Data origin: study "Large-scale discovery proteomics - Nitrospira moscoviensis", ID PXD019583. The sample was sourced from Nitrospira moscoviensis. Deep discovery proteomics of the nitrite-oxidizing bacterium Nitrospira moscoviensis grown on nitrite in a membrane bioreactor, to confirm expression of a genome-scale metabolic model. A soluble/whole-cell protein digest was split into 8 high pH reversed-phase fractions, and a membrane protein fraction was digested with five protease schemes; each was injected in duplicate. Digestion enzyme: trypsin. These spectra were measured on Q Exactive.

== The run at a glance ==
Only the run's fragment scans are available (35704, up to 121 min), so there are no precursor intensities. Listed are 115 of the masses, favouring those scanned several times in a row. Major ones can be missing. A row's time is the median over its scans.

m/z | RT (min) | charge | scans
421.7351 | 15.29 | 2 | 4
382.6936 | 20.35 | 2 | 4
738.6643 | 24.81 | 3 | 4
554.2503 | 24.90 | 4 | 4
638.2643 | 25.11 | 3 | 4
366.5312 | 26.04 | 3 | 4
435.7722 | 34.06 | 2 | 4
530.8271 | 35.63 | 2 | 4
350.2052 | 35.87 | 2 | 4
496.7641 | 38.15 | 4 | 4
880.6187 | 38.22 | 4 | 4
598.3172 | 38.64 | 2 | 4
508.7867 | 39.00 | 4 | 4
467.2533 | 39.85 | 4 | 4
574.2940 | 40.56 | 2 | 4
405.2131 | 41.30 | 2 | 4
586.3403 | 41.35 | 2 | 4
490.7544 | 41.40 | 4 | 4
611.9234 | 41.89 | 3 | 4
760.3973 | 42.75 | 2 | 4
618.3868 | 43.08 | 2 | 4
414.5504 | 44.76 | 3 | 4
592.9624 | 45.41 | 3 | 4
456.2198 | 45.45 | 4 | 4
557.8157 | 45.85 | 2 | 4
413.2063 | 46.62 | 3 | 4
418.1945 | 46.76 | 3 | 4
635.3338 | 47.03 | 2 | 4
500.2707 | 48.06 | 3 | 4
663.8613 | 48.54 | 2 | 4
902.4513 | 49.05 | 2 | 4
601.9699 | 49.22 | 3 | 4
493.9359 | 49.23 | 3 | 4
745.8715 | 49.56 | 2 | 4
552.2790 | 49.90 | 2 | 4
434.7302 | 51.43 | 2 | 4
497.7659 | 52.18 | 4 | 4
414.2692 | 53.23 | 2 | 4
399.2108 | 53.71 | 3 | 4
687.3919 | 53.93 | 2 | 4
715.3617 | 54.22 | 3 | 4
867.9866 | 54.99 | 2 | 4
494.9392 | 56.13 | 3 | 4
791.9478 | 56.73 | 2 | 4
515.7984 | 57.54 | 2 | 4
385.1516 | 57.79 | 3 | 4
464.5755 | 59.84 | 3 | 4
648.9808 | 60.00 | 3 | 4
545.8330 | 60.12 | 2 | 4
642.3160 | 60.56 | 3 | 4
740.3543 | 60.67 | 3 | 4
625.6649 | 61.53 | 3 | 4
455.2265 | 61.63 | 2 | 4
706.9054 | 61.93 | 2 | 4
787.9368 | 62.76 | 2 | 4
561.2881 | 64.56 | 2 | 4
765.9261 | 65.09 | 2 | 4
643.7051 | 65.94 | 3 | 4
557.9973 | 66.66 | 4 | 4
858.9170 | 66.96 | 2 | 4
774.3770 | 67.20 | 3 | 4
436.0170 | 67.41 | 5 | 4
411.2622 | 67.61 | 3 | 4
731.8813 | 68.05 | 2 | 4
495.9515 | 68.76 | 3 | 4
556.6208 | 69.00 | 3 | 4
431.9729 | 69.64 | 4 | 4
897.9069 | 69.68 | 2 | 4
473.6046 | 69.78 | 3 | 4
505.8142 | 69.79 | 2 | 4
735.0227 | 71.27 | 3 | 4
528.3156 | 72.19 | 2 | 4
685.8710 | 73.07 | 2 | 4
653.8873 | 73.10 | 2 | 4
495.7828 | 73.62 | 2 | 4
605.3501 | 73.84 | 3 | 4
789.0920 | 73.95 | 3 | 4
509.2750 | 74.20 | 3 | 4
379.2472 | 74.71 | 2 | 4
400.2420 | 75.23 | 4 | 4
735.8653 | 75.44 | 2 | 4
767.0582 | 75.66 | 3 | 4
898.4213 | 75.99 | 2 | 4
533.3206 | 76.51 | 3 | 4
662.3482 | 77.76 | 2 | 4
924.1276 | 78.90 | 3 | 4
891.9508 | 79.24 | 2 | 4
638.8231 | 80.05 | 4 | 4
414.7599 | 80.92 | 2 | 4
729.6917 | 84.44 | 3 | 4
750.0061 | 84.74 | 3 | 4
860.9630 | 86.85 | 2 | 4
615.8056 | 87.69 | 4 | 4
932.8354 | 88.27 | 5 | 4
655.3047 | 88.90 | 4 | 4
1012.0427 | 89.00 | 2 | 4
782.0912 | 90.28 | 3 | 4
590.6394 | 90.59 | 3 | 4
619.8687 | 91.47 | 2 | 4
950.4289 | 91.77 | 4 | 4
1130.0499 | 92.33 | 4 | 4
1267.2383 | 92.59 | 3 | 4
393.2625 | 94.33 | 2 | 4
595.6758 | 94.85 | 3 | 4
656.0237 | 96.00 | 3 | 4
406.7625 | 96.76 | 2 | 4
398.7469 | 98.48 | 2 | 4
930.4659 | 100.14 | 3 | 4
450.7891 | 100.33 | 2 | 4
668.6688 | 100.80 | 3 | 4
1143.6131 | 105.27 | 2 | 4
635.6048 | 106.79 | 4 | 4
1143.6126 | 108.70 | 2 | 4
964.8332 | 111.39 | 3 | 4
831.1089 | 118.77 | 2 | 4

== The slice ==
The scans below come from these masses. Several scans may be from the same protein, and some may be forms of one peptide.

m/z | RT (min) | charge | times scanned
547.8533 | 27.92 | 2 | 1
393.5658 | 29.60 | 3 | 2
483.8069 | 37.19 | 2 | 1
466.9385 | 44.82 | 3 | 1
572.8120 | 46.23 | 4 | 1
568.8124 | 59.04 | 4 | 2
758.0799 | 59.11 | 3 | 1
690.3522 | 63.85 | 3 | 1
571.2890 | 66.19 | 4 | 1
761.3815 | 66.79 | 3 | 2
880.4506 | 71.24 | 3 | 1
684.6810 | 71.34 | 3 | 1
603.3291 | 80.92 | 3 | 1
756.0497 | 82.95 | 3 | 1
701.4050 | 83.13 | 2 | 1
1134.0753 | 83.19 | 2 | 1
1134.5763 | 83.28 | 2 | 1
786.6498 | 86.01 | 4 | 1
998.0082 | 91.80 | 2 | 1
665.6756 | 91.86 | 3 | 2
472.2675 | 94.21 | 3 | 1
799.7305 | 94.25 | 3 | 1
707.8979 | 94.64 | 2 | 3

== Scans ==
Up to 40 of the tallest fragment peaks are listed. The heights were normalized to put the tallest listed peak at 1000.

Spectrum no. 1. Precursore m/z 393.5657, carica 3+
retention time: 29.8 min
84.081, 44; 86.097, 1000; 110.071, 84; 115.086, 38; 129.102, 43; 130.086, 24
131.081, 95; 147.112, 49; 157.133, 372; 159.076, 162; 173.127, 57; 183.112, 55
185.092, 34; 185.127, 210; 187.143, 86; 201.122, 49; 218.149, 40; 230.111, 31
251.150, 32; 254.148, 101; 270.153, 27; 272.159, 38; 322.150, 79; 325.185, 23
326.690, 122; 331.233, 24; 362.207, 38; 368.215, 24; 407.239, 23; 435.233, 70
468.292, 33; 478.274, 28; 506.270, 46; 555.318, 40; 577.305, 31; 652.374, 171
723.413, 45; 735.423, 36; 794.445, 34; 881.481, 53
What each peak is:
86.10 immonium L/I
157.13 a2+
185.13 b2+
652.37 y6+
159.08 int(SA)
326.69 y6++
254.15 int(ALS-H2O)
131.08 int(SA-CO)
110.07 immonium H
322.15 int(PSH)
435.23 int(PSHI)
881.48 y9+
201.12 y2-NH3+
147.11 y1+
506.27 int(PSHIA)
723.41 y7+
84.08 immonium K-NH3
129.10 y1-H2O+
218.15 y2+
555.32 y5+
272.16 int(ALS)
362.21 y7++
185.09 int(PS)
794.45 y8+
468.29 y4+
251.15 int(HI)
230.11 int(SAA)
331.23 y3+
130.09 y1-NH3+
Peptide: LALSAAPSHIAK
Probability correct: 99%
Protein: Lipoprotein (NITMOv2_1899, A0A0K2GBS1)

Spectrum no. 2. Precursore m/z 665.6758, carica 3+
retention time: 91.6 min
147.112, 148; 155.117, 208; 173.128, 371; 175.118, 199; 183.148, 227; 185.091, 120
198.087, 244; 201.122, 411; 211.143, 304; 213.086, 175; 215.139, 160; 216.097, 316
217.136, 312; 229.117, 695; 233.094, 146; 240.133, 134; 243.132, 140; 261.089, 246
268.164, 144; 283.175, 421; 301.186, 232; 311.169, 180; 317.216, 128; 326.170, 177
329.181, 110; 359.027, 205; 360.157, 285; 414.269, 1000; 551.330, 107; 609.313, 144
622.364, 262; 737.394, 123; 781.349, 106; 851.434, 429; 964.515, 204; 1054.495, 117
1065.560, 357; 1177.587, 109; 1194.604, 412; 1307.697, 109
What each peak is:
414.27 y4+
229.12 int(VE)
851.43 y8+
1194.60 y11+
201.12 int(SI)
173.13 int(SI-CO)
1065.56 y10+
216.10 b3+
360.16 int(VEM)
622.36 y6+
261.09 int(EM)
198.09 b3-H2O+
301.19 a4+
964.52 y9+
311.17 b4-H2O+
215.14 int(TL)
147.11 y1+
233.09 int(EM-CO)
268.16 int(PGL)
243.13 int(IE)
317.22 y3+
737.39 y7+
329.18 b4+
1307.70 y12+
1177.59 y11-NH3+
551.33 y5+
Peptide: AGSIVEMIETLNDAHPGLK
Probability correct: 99%
Protein: Molybdopterin synthase sulfur carrier subunit (NITMOv2_2400, A0A0K2GCY2)

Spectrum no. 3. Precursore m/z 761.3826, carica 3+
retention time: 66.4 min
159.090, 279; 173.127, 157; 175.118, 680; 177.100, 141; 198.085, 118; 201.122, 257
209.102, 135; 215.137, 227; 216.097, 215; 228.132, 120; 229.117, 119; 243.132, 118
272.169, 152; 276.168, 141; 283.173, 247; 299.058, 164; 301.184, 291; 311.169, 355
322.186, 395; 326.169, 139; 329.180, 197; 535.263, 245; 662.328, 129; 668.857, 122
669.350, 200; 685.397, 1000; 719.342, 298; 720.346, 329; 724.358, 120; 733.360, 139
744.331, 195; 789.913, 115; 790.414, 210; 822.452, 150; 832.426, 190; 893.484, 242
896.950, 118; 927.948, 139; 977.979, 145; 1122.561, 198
What each peak is:
685.40 y6+
175.12 y1+
311.17 b4-H2O+
301.18 a4+
201.12 int(SI)
893.48 y8+
215.14 int(TL)
216.10 b3+
790.41 y14++ iso1
1122.56 y10+
329.18 b4+
173.13 int(SI-CO)
822.45 y7+
927.95 y16++
733.36 y13++
209.10 int(AH)
668.86 y12++
724.36 y13-H2O++
228.13 int(LN)
229.12 int(VE)
243.13 int(IE)
198.09 b3-H2O+
789.91 y14++
Peptide: AGSIVEM(ox)IETLNDAHPGLKDR
Probability correct: 99%
Protein: Molybdopterin synthase sulfur carrier subunit (NITMOv2_2400, A0A0K2GCY2)

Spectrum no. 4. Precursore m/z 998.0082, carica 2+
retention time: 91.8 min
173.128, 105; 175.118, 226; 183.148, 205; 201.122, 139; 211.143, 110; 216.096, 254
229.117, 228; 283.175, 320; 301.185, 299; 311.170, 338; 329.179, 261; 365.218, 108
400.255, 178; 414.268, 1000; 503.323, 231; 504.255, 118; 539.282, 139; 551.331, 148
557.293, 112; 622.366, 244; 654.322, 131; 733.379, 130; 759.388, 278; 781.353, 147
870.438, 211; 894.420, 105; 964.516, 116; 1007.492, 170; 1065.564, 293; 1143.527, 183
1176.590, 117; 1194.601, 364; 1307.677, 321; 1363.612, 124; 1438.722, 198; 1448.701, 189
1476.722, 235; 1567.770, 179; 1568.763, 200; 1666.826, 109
The same neutral mass as scan 2, at another charge and at about the same time. Shared peaks include scan 2's b4+, y4+, y5+, y6+, y9+, y10+, y11+ and y12+.
What each peak is:
414.27 y4+
1194.60 y11+
311.17 b4-H2O+
1307.68 y12+
301.19 a4+
1065.56 y10+
329.18 b4+
216.10 b3+
622.37 y6+
229.12 int(VE)
1568.76 y14+ iso1
1438.72 y13+
1567.77 y14+
551.33 y5+
539.28 b6-H2O+
201.12 int(SI)
1176.59 y11-H2O+
964.52 y9+
557.29 b6+
1666.83 y15+
173.13 int(SI-CO)
Peptide: AGSIVEMIETLNDAHPGLK
Probability correct: 99%
Protein: Molybdopterin synthase sulfur carrier subunit (NITMOv2_2400, A0A0K2GCY2)

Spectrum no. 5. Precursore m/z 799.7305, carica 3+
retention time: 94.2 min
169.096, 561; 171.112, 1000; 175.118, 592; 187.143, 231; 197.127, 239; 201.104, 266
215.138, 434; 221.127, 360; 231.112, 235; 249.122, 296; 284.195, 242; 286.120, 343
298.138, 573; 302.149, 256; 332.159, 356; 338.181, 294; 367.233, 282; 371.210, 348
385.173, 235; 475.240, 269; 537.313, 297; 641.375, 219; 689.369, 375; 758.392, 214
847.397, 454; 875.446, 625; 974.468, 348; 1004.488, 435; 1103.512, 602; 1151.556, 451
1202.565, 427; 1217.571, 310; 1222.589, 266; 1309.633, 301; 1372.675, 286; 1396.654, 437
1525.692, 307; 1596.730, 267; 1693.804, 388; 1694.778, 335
What each peak is:
171.11 b2+
875.45 y6+
175.12 y1+
298.14 int(PAE)
169.10 int(AP)
847.40 y14++
1151.56 y8+
1396.65 y11+
1004.49 y7+
215.14 int(LT)
689.37 y5+
221.13 int(TF-CO)
1525.69 y12+
1309.63 y10+
249.12 int(TF)
338.18 y2+
367.23 b4-H2O+
475.24 y3+
1596.73 y13+
1222.59 y9+
284.20 b3+
197.13 int(LT-H2O)
231.11 int(TF-H2O)
187.14 int(LT-CO)
Peptide: AVLTFTAPAESSAFEWTLHYR
Probability correct: 99%
Protein: FlgO domain-containing protein (NITMOv2_1088, A0A0K2G9I6)

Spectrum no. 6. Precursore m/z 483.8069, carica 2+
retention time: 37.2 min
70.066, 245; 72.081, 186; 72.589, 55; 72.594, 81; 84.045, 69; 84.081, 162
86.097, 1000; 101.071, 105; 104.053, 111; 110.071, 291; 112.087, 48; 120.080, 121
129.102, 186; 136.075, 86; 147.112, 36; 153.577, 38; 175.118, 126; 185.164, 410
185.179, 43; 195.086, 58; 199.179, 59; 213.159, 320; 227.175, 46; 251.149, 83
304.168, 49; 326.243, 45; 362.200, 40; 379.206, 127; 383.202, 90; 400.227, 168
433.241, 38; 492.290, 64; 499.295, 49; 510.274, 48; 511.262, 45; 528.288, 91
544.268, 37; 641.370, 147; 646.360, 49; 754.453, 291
What each peak is:
86.10 immonium L/I
185.16 a2+
213.16 b2+
754.45 y7+
70.07 immonium P
72.08 immonium V
400.23 y4+
641.37 y6+
175.12 y1+
101.07 immonium Q
528.29 y5+
383.20 y4-NH3+
84.05 immonium Q-NH3
199.18 int(IL-CO)
112.09 immonium R-NH3
227.18 int(IL)
326.24 b3+
511.26 y5-NH3+
Peptide: IVILQPGAR
Probability correct: 99%
Protein: lipopolysaccharide heptosyltransferase II (NITMOv2_3518, A0A0K2GG35)

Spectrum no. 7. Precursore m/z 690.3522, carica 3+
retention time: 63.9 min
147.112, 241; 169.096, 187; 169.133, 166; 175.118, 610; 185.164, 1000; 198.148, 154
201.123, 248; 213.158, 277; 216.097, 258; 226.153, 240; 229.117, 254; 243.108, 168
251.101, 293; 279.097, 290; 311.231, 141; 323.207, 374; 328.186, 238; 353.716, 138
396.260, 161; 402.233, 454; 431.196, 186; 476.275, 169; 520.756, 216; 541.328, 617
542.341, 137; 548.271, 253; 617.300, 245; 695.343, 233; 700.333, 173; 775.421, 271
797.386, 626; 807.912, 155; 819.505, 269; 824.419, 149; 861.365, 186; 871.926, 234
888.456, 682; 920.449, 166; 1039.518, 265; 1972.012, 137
What each peak is:
888.46 y15-CH4SO++
797.39 y7-CH4SO+
175.12 y1+
229.12 b2+
201.12 a2+
617.30 y5+
871.93 y14++
431.20 y7++
700.33 y6-CH4SO+
920.45 y15++
Peptide: IDPELRLPLC(cam)PM(ox)AQENR picked at isotope +1
Probability correct: 55%
Protein: 4-hydroxy-tetrahydrodipicolinate synthase (dapA, A0A0K2G8B5), if the peptide is right

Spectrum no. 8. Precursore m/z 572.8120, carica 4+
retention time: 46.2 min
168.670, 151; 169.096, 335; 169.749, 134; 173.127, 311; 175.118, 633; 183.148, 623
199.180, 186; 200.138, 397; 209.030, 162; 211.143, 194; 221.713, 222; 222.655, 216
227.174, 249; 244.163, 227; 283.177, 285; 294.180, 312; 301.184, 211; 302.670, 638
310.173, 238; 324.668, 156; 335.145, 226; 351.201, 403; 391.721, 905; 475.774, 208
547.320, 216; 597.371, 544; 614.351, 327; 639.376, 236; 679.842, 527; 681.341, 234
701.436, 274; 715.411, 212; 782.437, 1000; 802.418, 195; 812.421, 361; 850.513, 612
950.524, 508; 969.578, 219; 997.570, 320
What each peak is:
782.44 y8+
391.72 y8++
950.52 y10+
614.35 y6+
283.18 y3-H2O+
244.16 y2+
301.18 y3+
475.77 y10++
802.42 b16++
Peptide: AGPLAEM(ox)LKEPGKPAPAALEGPK
Probability correct: 90%
Protein: FlgO domain-containing protein (NITMOv2_1088, A0A0K2G9I6)

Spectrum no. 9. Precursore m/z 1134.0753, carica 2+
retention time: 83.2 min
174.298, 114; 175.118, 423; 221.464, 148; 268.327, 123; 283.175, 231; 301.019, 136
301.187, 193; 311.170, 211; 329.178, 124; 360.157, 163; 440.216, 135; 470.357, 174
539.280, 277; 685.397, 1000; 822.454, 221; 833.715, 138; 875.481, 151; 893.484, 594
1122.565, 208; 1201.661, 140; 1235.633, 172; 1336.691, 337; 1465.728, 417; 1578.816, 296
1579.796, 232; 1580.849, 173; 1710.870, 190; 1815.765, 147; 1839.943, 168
What each peak is:
685.40 y6+
893.48 y8+
175.12 y1+
1465.73 y13+
1336.69 y12+
1578.82 y14+
539.28 b6-H2O+
822.45 y7+
311.17 b4-H2O+
1122.57 y10+
301.19 a4+
1235.63 y11+
360.16 int(VEM)
875.48 y8-H2O+
329.18 b4+
Peptide: AGSIVEMIETLNDAHPGLKDR picked at isotope +1
Probability correct: 99%
Protein: Molybdopterin synthase sulfur carrier subunit (NITMOv2_2400, A0A0K2GCY2)

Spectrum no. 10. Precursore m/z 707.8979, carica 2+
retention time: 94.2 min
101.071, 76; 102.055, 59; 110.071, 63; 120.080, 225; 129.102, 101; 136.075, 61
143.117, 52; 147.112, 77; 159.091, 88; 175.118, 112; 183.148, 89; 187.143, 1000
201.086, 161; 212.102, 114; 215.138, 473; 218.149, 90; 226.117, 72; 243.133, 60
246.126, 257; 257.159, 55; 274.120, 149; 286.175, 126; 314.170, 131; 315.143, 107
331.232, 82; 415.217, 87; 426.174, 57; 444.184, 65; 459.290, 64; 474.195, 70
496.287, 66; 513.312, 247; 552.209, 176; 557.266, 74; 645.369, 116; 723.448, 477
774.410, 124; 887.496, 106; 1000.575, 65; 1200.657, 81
What each peak is:
187.14 a2+
215.14 b2+
201.09 int(AE)
314.17 int(LAE)
286.18 b3+
774.41 y6+
645.37 y5+
315.14 int(WQ)
887.50 y7+
129.10 y1-H2O+
218.15 y2+
159.09 immonium W
415.22 b4+
331.23 y3+
1200.66 y10+
147.11 y1+
101.07 immonium Q
557.27 int(IEWQ)
1000.58 y8+
444.18 int(EWQ)
459.29 y4+
243.13 int(EL)
102.06 immonium E
426.17 int(EWQ-H2O)
Peptide: TLAELIEWQIAK
Probability correct: 99%
Protein: 4-hydroxy-tetrahydrodipicolinate synthase (dapA, A0A0K2G8B5)

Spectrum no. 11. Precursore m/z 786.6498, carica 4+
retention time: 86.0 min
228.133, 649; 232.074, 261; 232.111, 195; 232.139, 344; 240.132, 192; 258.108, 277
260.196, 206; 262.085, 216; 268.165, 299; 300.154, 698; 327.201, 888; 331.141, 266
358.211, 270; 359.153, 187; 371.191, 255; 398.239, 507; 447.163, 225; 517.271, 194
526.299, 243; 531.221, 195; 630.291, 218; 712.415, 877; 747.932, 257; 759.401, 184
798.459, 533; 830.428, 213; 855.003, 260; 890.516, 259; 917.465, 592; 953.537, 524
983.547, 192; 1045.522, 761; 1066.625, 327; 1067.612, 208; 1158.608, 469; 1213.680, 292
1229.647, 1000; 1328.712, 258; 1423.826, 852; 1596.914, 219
What each peak is: no ion series assigned
Peptide: unidentified

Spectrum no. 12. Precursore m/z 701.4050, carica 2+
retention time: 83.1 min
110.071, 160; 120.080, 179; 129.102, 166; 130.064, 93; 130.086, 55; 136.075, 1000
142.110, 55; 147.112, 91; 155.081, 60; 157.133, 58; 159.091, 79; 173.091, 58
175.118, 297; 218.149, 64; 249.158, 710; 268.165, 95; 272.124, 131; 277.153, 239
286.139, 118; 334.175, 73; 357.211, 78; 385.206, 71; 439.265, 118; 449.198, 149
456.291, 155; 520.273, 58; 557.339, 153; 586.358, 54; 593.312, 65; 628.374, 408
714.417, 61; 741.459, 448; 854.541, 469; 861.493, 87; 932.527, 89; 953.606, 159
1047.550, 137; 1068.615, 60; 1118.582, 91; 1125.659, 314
What each peak is:
136.08 immonium Y
249.16 a2+
854.54 y8+
741.46 y7+
628.37 y6+
1125.66 y11+
175.12 y1+
277.15 b2+
953.61 y9+
456.29 y4+
557.34 y5+
449.20 b4+
272.12 int(GDV)
286.14 int(LGD)
439.27 y4-NH3+
334.18 b3+
385.21 int(LGDV)
Peptide: YLGDVLLATPALR
Probability correct: 99%
Protein: lipopolysaccharide heptosyltransferase II (NITMOv2_3518, A0A0K2GG35)
Likely co-fragmented peptide: ATLADAFQVALQR [z=2] - b2+ 173.09, b4+ 357.21, y6+ 714.42, y7+ 861.49, y8+ 932.53, y9+ 1047.55

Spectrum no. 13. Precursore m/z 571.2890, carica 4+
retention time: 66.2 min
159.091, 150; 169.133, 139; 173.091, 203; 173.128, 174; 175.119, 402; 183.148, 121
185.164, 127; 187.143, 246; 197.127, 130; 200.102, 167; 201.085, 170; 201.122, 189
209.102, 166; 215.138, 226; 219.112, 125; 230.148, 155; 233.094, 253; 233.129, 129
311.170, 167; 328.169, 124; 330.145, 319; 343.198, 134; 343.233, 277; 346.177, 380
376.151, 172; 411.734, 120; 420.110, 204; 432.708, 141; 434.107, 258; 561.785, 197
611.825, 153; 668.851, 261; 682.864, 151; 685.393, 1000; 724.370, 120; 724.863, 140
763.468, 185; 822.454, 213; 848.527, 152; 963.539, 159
Same neutral mass as scan 3, in a different charge state and at about the same time. Recurring here: scan 3's y1+, y6+, y7+ and y12++.
What each peak is:
685.39 y6+
175.12 y1+
668.85 y12++
822.45 y7+
561.79 y10++
376.15 int(VEM(ox))
311.17 b4-H2O+
724.86 y13-NH3++
343.20 y6++
724.37 y13-H2O++
411.73 y7++
Peptide: AGSIVEM(ox)IETLNDAHPGLKDR
Probability correct: 90%
Protein: Molybdopterin synthase sulfur carrier subunit (NITMOv2_2400, A0A0K2GCY2)

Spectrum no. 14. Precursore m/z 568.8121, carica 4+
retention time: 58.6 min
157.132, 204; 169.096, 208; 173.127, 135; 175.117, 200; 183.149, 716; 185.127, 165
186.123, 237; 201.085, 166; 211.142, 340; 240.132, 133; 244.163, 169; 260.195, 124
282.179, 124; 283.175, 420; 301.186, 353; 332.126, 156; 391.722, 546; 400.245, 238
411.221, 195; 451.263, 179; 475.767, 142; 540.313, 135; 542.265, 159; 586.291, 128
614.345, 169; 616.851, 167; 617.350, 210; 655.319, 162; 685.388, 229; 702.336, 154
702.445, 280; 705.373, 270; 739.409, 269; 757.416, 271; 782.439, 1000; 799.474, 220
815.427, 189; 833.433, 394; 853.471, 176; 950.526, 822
Compared with scan 8, the neutral mass is about 16.00 Da lighter. The peaks in common include that scan's y2+, y3+, y6+, y8+, y8++, y10+ and y10++.
What each peak is:
782.44 y8+
950.53 y10+
391.72 y8++
283.18 y3-H2O+
301.19 y3+
685.39 y7+
617.35 y13++ iso1
411.22 int(PLAE)
451.26 int(PGKPA)
853.47 y9+
244.16 y2+
614.35 y6+
616.85 y13++
542.27 int(PLAEM)
332.13 int(AEM)
475.77 y10++
240.13 int(APA)
282.18 int(PLA)
Peptide: AGPLAEMLKEPGKPAPAALEGPK
Probability correct: 90%
Protein: FlgO domain-containing protein (NITMOv2_1088, A0A0K2G9I6)

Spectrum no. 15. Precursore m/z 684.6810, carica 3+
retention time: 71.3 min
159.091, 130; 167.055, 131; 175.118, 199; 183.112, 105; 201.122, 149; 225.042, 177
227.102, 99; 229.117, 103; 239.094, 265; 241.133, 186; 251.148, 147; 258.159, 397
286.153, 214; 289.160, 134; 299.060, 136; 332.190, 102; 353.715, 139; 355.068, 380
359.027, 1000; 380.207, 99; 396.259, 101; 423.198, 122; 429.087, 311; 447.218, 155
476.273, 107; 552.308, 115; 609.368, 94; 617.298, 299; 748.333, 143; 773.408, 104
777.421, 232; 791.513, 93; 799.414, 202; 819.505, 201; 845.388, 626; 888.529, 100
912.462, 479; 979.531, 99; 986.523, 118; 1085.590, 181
What each peak is:
845.39 y7+
912.46 y15++
617.30 y5+
799.41 y13++
175.12 y1+
201.12 a2+
748.33 y6+
289.16 y2+
423.20 y7++
229.12 b2+
609.37 int(PELRL)
Peptide: IDPELRLPLC(cam)PMAQENR
Probability correct: 90%
Protein: 4-hydroxy-tetrahydrodipicolinate synthase (dapA, A0A0K2G8B5)

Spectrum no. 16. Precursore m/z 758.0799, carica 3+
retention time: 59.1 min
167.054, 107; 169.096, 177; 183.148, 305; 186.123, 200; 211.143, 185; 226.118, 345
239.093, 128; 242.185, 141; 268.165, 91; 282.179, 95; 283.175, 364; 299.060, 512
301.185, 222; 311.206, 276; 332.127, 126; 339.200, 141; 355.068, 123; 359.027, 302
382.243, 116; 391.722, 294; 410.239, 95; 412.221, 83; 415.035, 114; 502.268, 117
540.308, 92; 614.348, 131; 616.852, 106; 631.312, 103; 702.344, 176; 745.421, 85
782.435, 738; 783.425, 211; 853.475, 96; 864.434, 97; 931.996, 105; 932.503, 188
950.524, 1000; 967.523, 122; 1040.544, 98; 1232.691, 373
The same neutral mass as scan 14, at another charge and at about the same time. The peaks in common include that scan's y3+, y6+, y8+, y8++, y9+, y10+ and y13++.
What each peak is:
950.52 y10+
782.44 y8+
1232.69 y13+
283.18 y3-H2O+
226.12 b3+
183.15 int(PL-CO)
391.72 y8++
311.21 a4+
301.19 y3+
186.12 int(GK)
932.50 y10-H2O+
211.14 int(PL)
169.10 int(PA)
339.20 b4+
242.19 int(LK)
614.35 y6+
332.13 int(AEM)
967.52 y19++
502.27 int(EMLK)
382.24 a5+
616.85 y13++
932.00 y18++
1040.54 b10+
853.48 y9+
410.24 b5+
282.18 int(PLA)
268.17 int(GPL)
745.42 y15++
412.22 y4-H2O+
Peptide: AGPLAEMLKEPGKPAPAALEGPK
Probability correct: 90%
Protein: FlgO domain-containing protein (NITMOv2_1088, A0A0K2G9I6)

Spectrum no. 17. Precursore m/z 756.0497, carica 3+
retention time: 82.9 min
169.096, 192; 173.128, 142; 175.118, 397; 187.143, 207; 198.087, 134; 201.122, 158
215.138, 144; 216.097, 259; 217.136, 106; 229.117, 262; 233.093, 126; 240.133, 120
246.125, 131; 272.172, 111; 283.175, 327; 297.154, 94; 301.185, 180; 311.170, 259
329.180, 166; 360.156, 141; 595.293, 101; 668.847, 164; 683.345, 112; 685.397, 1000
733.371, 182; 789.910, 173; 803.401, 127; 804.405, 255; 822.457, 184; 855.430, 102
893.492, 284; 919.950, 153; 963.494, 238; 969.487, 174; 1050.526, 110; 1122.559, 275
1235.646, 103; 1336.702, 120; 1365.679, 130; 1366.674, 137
Compared with scan 3, the neutral mass is about 16.00 Da lighter. The peaks in common include that scan's y1+, y6+, y7+, y8+, y10+, y12++, y13++ and y14++. Moved by the same mass, divided by the ion's charge: that scan's y16++ to 919.95.
What each peak is:
685.40 y6+
175.12 y1+
893.49 y8+
1122.56 y10+
229.12 int(VE)
216.10 b3+
311.17 b4-H2O+
187.14 int(TL-CO)
822.46 y7+
733.37 y13++
301.19 a4+
969.49 y17++
789.91 y14++
329.18 b4+
668.85 y12++
201.12 int(SI)
919.95 y16++
215.14 int(TL)
173.13 int(SI-CO)
360.16 int(VEM)
198.09 b3-H2O+
1336.70 y12+
1235.65 y11+
855.43 y15++
Peptide: AGSIVEMIETLNDAHPGLKDR
Probability correct: 99%
Protein: Molybdopterin synthase sulfur carrier subunit (NITMOv2_2400, A0A0K2GCY2)

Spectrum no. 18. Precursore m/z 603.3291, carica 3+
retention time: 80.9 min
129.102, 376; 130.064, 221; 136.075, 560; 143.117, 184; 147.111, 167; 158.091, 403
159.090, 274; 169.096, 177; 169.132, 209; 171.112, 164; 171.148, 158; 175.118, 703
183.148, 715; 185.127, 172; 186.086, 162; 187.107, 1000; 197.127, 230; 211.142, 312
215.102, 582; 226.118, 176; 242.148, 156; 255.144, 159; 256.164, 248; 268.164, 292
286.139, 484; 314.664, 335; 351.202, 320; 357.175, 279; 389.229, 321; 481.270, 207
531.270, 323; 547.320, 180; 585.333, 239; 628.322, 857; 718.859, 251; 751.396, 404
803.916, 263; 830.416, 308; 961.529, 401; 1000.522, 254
What each peak is:
187.11 a2+
628.32 y6+
183.15 int(PL-CO)
175.12 y1+
215.10 b2+
286.14 b3+
158.09 y1-NH3+
961.53 b10-NH3+
314.66 y6++
531.27 y5+
211.14 int(PL)
830.42 y8+
268.16 int(PLG)
357.18 b4+
1000.52 y10+
256.16 int(AAL)
143.12 int(VA-CO)
226.12 int(QP)
185.13 int(AL)
171.11 int(VA)
255.14 y2-NH3+
242.15 int(LQ)
Peptide: DVAALQPLGITTPGAMPR
Probability correct: 90%
Protein: lipopolysaccharide heptosyltransferase II (NITMOv2_3518, A0A0K2GG35)

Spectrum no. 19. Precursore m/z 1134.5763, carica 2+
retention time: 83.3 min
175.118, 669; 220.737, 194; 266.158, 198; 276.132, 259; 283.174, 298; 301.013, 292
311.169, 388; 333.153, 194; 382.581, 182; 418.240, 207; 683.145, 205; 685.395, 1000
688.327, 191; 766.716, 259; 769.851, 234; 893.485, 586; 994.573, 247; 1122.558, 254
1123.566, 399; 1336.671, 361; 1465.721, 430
What each peak is:
685.40 y6+
175.12 y1+
893.49 y8+
1465.72 y13+
1123.57 y10+ iso1
311.17 b4-H2O+
1336.67 y12+
1122.56 y10+
418.24 y3+
688.33 b7+
Peptide: AGSIVEMIETLNDAHPGLKDR picked at isotope +2
Probability correct: 90%
Protein: Molybdopterin synthase sulfur carrier subunit (NITMOv2_2400, A0A0K2GCY2)

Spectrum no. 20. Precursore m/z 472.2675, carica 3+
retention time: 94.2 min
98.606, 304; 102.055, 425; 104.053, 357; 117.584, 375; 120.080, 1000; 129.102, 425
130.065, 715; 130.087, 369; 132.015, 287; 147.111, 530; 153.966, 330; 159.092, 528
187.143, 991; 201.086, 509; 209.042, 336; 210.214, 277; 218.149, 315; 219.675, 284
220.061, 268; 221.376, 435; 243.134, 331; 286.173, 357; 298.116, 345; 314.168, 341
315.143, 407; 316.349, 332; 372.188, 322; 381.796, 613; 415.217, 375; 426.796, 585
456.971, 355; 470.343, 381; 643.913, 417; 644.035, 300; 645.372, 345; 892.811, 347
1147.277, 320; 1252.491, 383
Same neutral mass as scan 10, at another charge and at about the same time. Shared peaks include that scan's b3+, b4+, y1+, y2+ and y5+.
What each peak is:
187.14 a2+
147.11 y1+
159.09 immonium W
102.06 immonium E
129.10 y1-H2O+
415.22 b4+
130.09 y1-NH3+
286.17 b3+
645.37 y5+
314.17 int(LAE)
218.15 y2+
Peptide: TLAELIEWQIAK
Probability correct: 90%
Protein: 4-hydroxy-tetrahydrodipicolinate synthase (dapA, A0A0K2G8B5)

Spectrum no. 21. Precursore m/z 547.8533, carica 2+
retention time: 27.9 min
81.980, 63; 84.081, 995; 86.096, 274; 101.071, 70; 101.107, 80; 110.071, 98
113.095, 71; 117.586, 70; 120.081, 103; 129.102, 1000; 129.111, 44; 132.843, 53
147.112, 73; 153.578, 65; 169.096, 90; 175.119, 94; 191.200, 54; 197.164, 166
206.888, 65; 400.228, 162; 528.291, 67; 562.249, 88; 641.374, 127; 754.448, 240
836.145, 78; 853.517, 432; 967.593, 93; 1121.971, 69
Relative to scan 6, this peptide measures about 128.09 Da heavier. Shared peaks include scan 6's y1+, y4+, y5+, y6+ and y7+.
What each peak is:
84.08 immonium K-NH3
853.52 y8+
86.10 immonium L/I
754.45 y7+
400.23 y4+
641.37 y6+
175.12 y1+
101.11 a1+
101.07 immonium Q
528.29 y5+
Peptide: KIVILQPGAR
Probability correct: 99%
Protein: lipopolysaccharide heptosyltransferase II (NITMOv2_3518, A0A0K2GG35)

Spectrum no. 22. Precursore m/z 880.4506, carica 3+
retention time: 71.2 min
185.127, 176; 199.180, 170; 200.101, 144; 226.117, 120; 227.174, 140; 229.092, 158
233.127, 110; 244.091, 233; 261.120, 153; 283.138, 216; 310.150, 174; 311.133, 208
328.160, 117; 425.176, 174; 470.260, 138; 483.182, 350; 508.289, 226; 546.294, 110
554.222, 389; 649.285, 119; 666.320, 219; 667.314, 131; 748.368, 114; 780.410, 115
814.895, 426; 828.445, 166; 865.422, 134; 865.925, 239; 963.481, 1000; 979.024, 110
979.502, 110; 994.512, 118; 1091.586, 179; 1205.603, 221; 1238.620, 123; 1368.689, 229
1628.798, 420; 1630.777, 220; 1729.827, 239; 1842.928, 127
What each peak is:
963.48 y8+
814.90 y13++
1628.80 y13+
554.22 b7-NH3+
483.18 b6-NH3+
1729.83 y14+
865.93 y14++ iso1
244.09 int(GAD)
1368.69 y11+
508.29 y4+
1205.60 y10+
666.32 b8-H2O+
311.13 b4-NH3+
1091.59 y9+
185.13 int(AL)
425.18 b5-H2O+
310.15 b4-H2O+
199.18 int(LL-CO)
261.12 int(PY)
200.10 b2+
227.17 int(LL)
865.42 y14++
667.31 b8-NH3+
1842.93 y15+
994.51 b11-NH3+
328.16 b4+
748.37 y6-NH3+
546.29 y9++
233.13 int(PY-CO)
Peptide: QAGADGALLITPYYNKPTQEGLYR
Probability correct: 90%
Protein: 4-hydroxy-tetrahydrodipicolinate synthase (dapA, A0A0K2G8B5)

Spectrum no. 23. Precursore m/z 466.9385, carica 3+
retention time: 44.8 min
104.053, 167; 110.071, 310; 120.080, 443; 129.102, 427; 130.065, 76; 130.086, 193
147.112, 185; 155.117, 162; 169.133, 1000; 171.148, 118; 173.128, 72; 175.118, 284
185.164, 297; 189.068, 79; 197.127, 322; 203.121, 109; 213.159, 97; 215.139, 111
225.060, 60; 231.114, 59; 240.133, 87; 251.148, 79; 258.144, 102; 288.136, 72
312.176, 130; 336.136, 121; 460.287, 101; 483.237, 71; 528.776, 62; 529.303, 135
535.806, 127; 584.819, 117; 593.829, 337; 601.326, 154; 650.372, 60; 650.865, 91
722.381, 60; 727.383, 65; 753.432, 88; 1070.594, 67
What each peak is:
593.83 y10++
185.16 a2+
175.12 y1+
529.30 y9++
584.82 y10-H2O++
213.16 b2+
727.38 y6-NH3+
650.37 y11++
Peptide: VIELTVEVANRR
Probability correct: 90%
Protein: 4-hydroxy-tetrahydrodipicolinate synthase (dapA, A0A0K2G8B5)

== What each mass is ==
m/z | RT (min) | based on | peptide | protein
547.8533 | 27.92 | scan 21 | KIVILQPGAR | lipopolysaccharide heptosyltransferase II (A0A0K2GG35)
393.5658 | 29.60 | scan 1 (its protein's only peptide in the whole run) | LALSAAPSHIAK | Lipoprotein (A0A0K2GBS1) (rests on one peptide)
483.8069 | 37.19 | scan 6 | IVILQPGAR | lipopolysaccharide heptosyltransferase II (A0A0K2GG35)
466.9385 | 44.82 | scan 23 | VIELTVEVANRR | dapA
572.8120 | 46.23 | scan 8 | AGPLAEM(ox)LKEPGKPAPAALEGPK | FlgO domain-containing protein (A0A0K2G9I6)
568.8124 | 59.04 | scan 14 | AGPLAEMLKEPGKPAPAALEGPK | FlgO domain-containing protein (A0A0K2G9I6)
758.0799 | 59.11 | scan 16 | AGPLAEMLKEPGKPAPAALEGPK | FlgO domain-containing protein (A0A0K2G9I6)
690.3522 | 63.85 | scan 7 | IDPELRLPLC(cam)PM(ox)AQENR picked at isotope +1 (uncertain) | dapA, if the peptide is right
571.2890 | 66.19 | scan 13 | AGSIVEM(ox)IETLNDAHPGLKDR | Molybdopterin synthase sulfur carrier subunit (A0A0K2GCY2)
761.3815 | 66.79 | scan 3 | AGSIVEM(ox)IETLNDAHPGLKDR | Molybdopterin synthase sulfur carrier subunit (A0A0K2GCY2)
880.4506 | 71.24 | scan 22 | QAGADGALLITPYYNKPTQEGLYR | dapA
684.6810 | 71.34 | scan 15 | IDPELRLPLC(cam)PMAQENR | dapA
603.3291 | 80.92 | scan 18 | DVAALQPLGITTPGAMPR | lipopolysaccharide heptosyltransferase II (A0A0K2GG35)
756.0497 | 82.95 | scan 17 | AGSIVEMIETLNDAHPGLKDR | Molybdopterin synthase sulfur carrier subunit (A0A0K2GCY2)
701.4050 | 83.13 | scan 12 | YLGDVLLATPALR | lipopolysaccharide heptosyltransferase II (A0A0K2GG35)
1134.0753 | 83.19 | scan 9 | AGSIVEMIETLNDAHPGLKDR picked at isotope +1 | Molybdopterin synthase sulfur carrier subunit (A0A0K2GCY2)
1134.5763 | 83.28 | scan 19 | AGSIVEMIETLNDAHPGLKDR picked at isotope +2 | Molybdopterin synthase sulfur carrier subunit (A0A0K2GCY2)
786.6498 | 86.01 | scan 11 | not assigned | -
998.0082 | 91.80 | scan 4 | AGSIVEMIETLNDAHPGLK | Molybdopterin synthase sulfur carrier subunit (A0A0K2GCY2)
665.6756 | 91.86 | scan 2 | AGSIVEMIETLNDAHPGLK | Molybdopterin synthase sulfur carrier subunit (A0A0K2GCY2)
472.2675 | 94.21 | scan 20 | TLAELIEWQIAK | dapA
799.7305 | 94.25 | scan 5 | AVLTFTAPAESSAFEWTLHYR | FlgO domain-containing protein (A0A0K2G9I6)
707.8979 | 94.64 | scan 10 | TLAELIEWQIAK | dapA

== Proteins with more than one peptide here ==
- Scans 2, 3, 4, 9, 13, 17 and 19: 2 peptides of Molybdopterin synthase sulfur carrier subunit (NITMOv2_2400, A0A0K2GCY2). These scans cover residues 24-44 of its 90 residues.
- Scans 5, 8, 14 and 16: 2 peptides of FlgO domain-containing protein (NITMOv2_1088, A0A0K2G9I6). These scans cover residues 163-185 and 274-294 of its 322 residues.
- Scans 6, 12, 18 and 21: 4 peptides of lipopolysaccharide heptosyltransferase II (NITMOv2_3518, A0A0K2GG35). These scans cover residues 13-25, 134-151 and 176-185 of its 345 residues.
- Scans 10, 15, 20, 22 and 23: 4 peptides of 4-hydroxy-tetrahydrodipicolinate synthase (dapA, A0A0K2G8B5). These scans cover residues 22-33, 58-69, 93-116 and 261-277 of its 290 residues. Scan 7 may belong here too.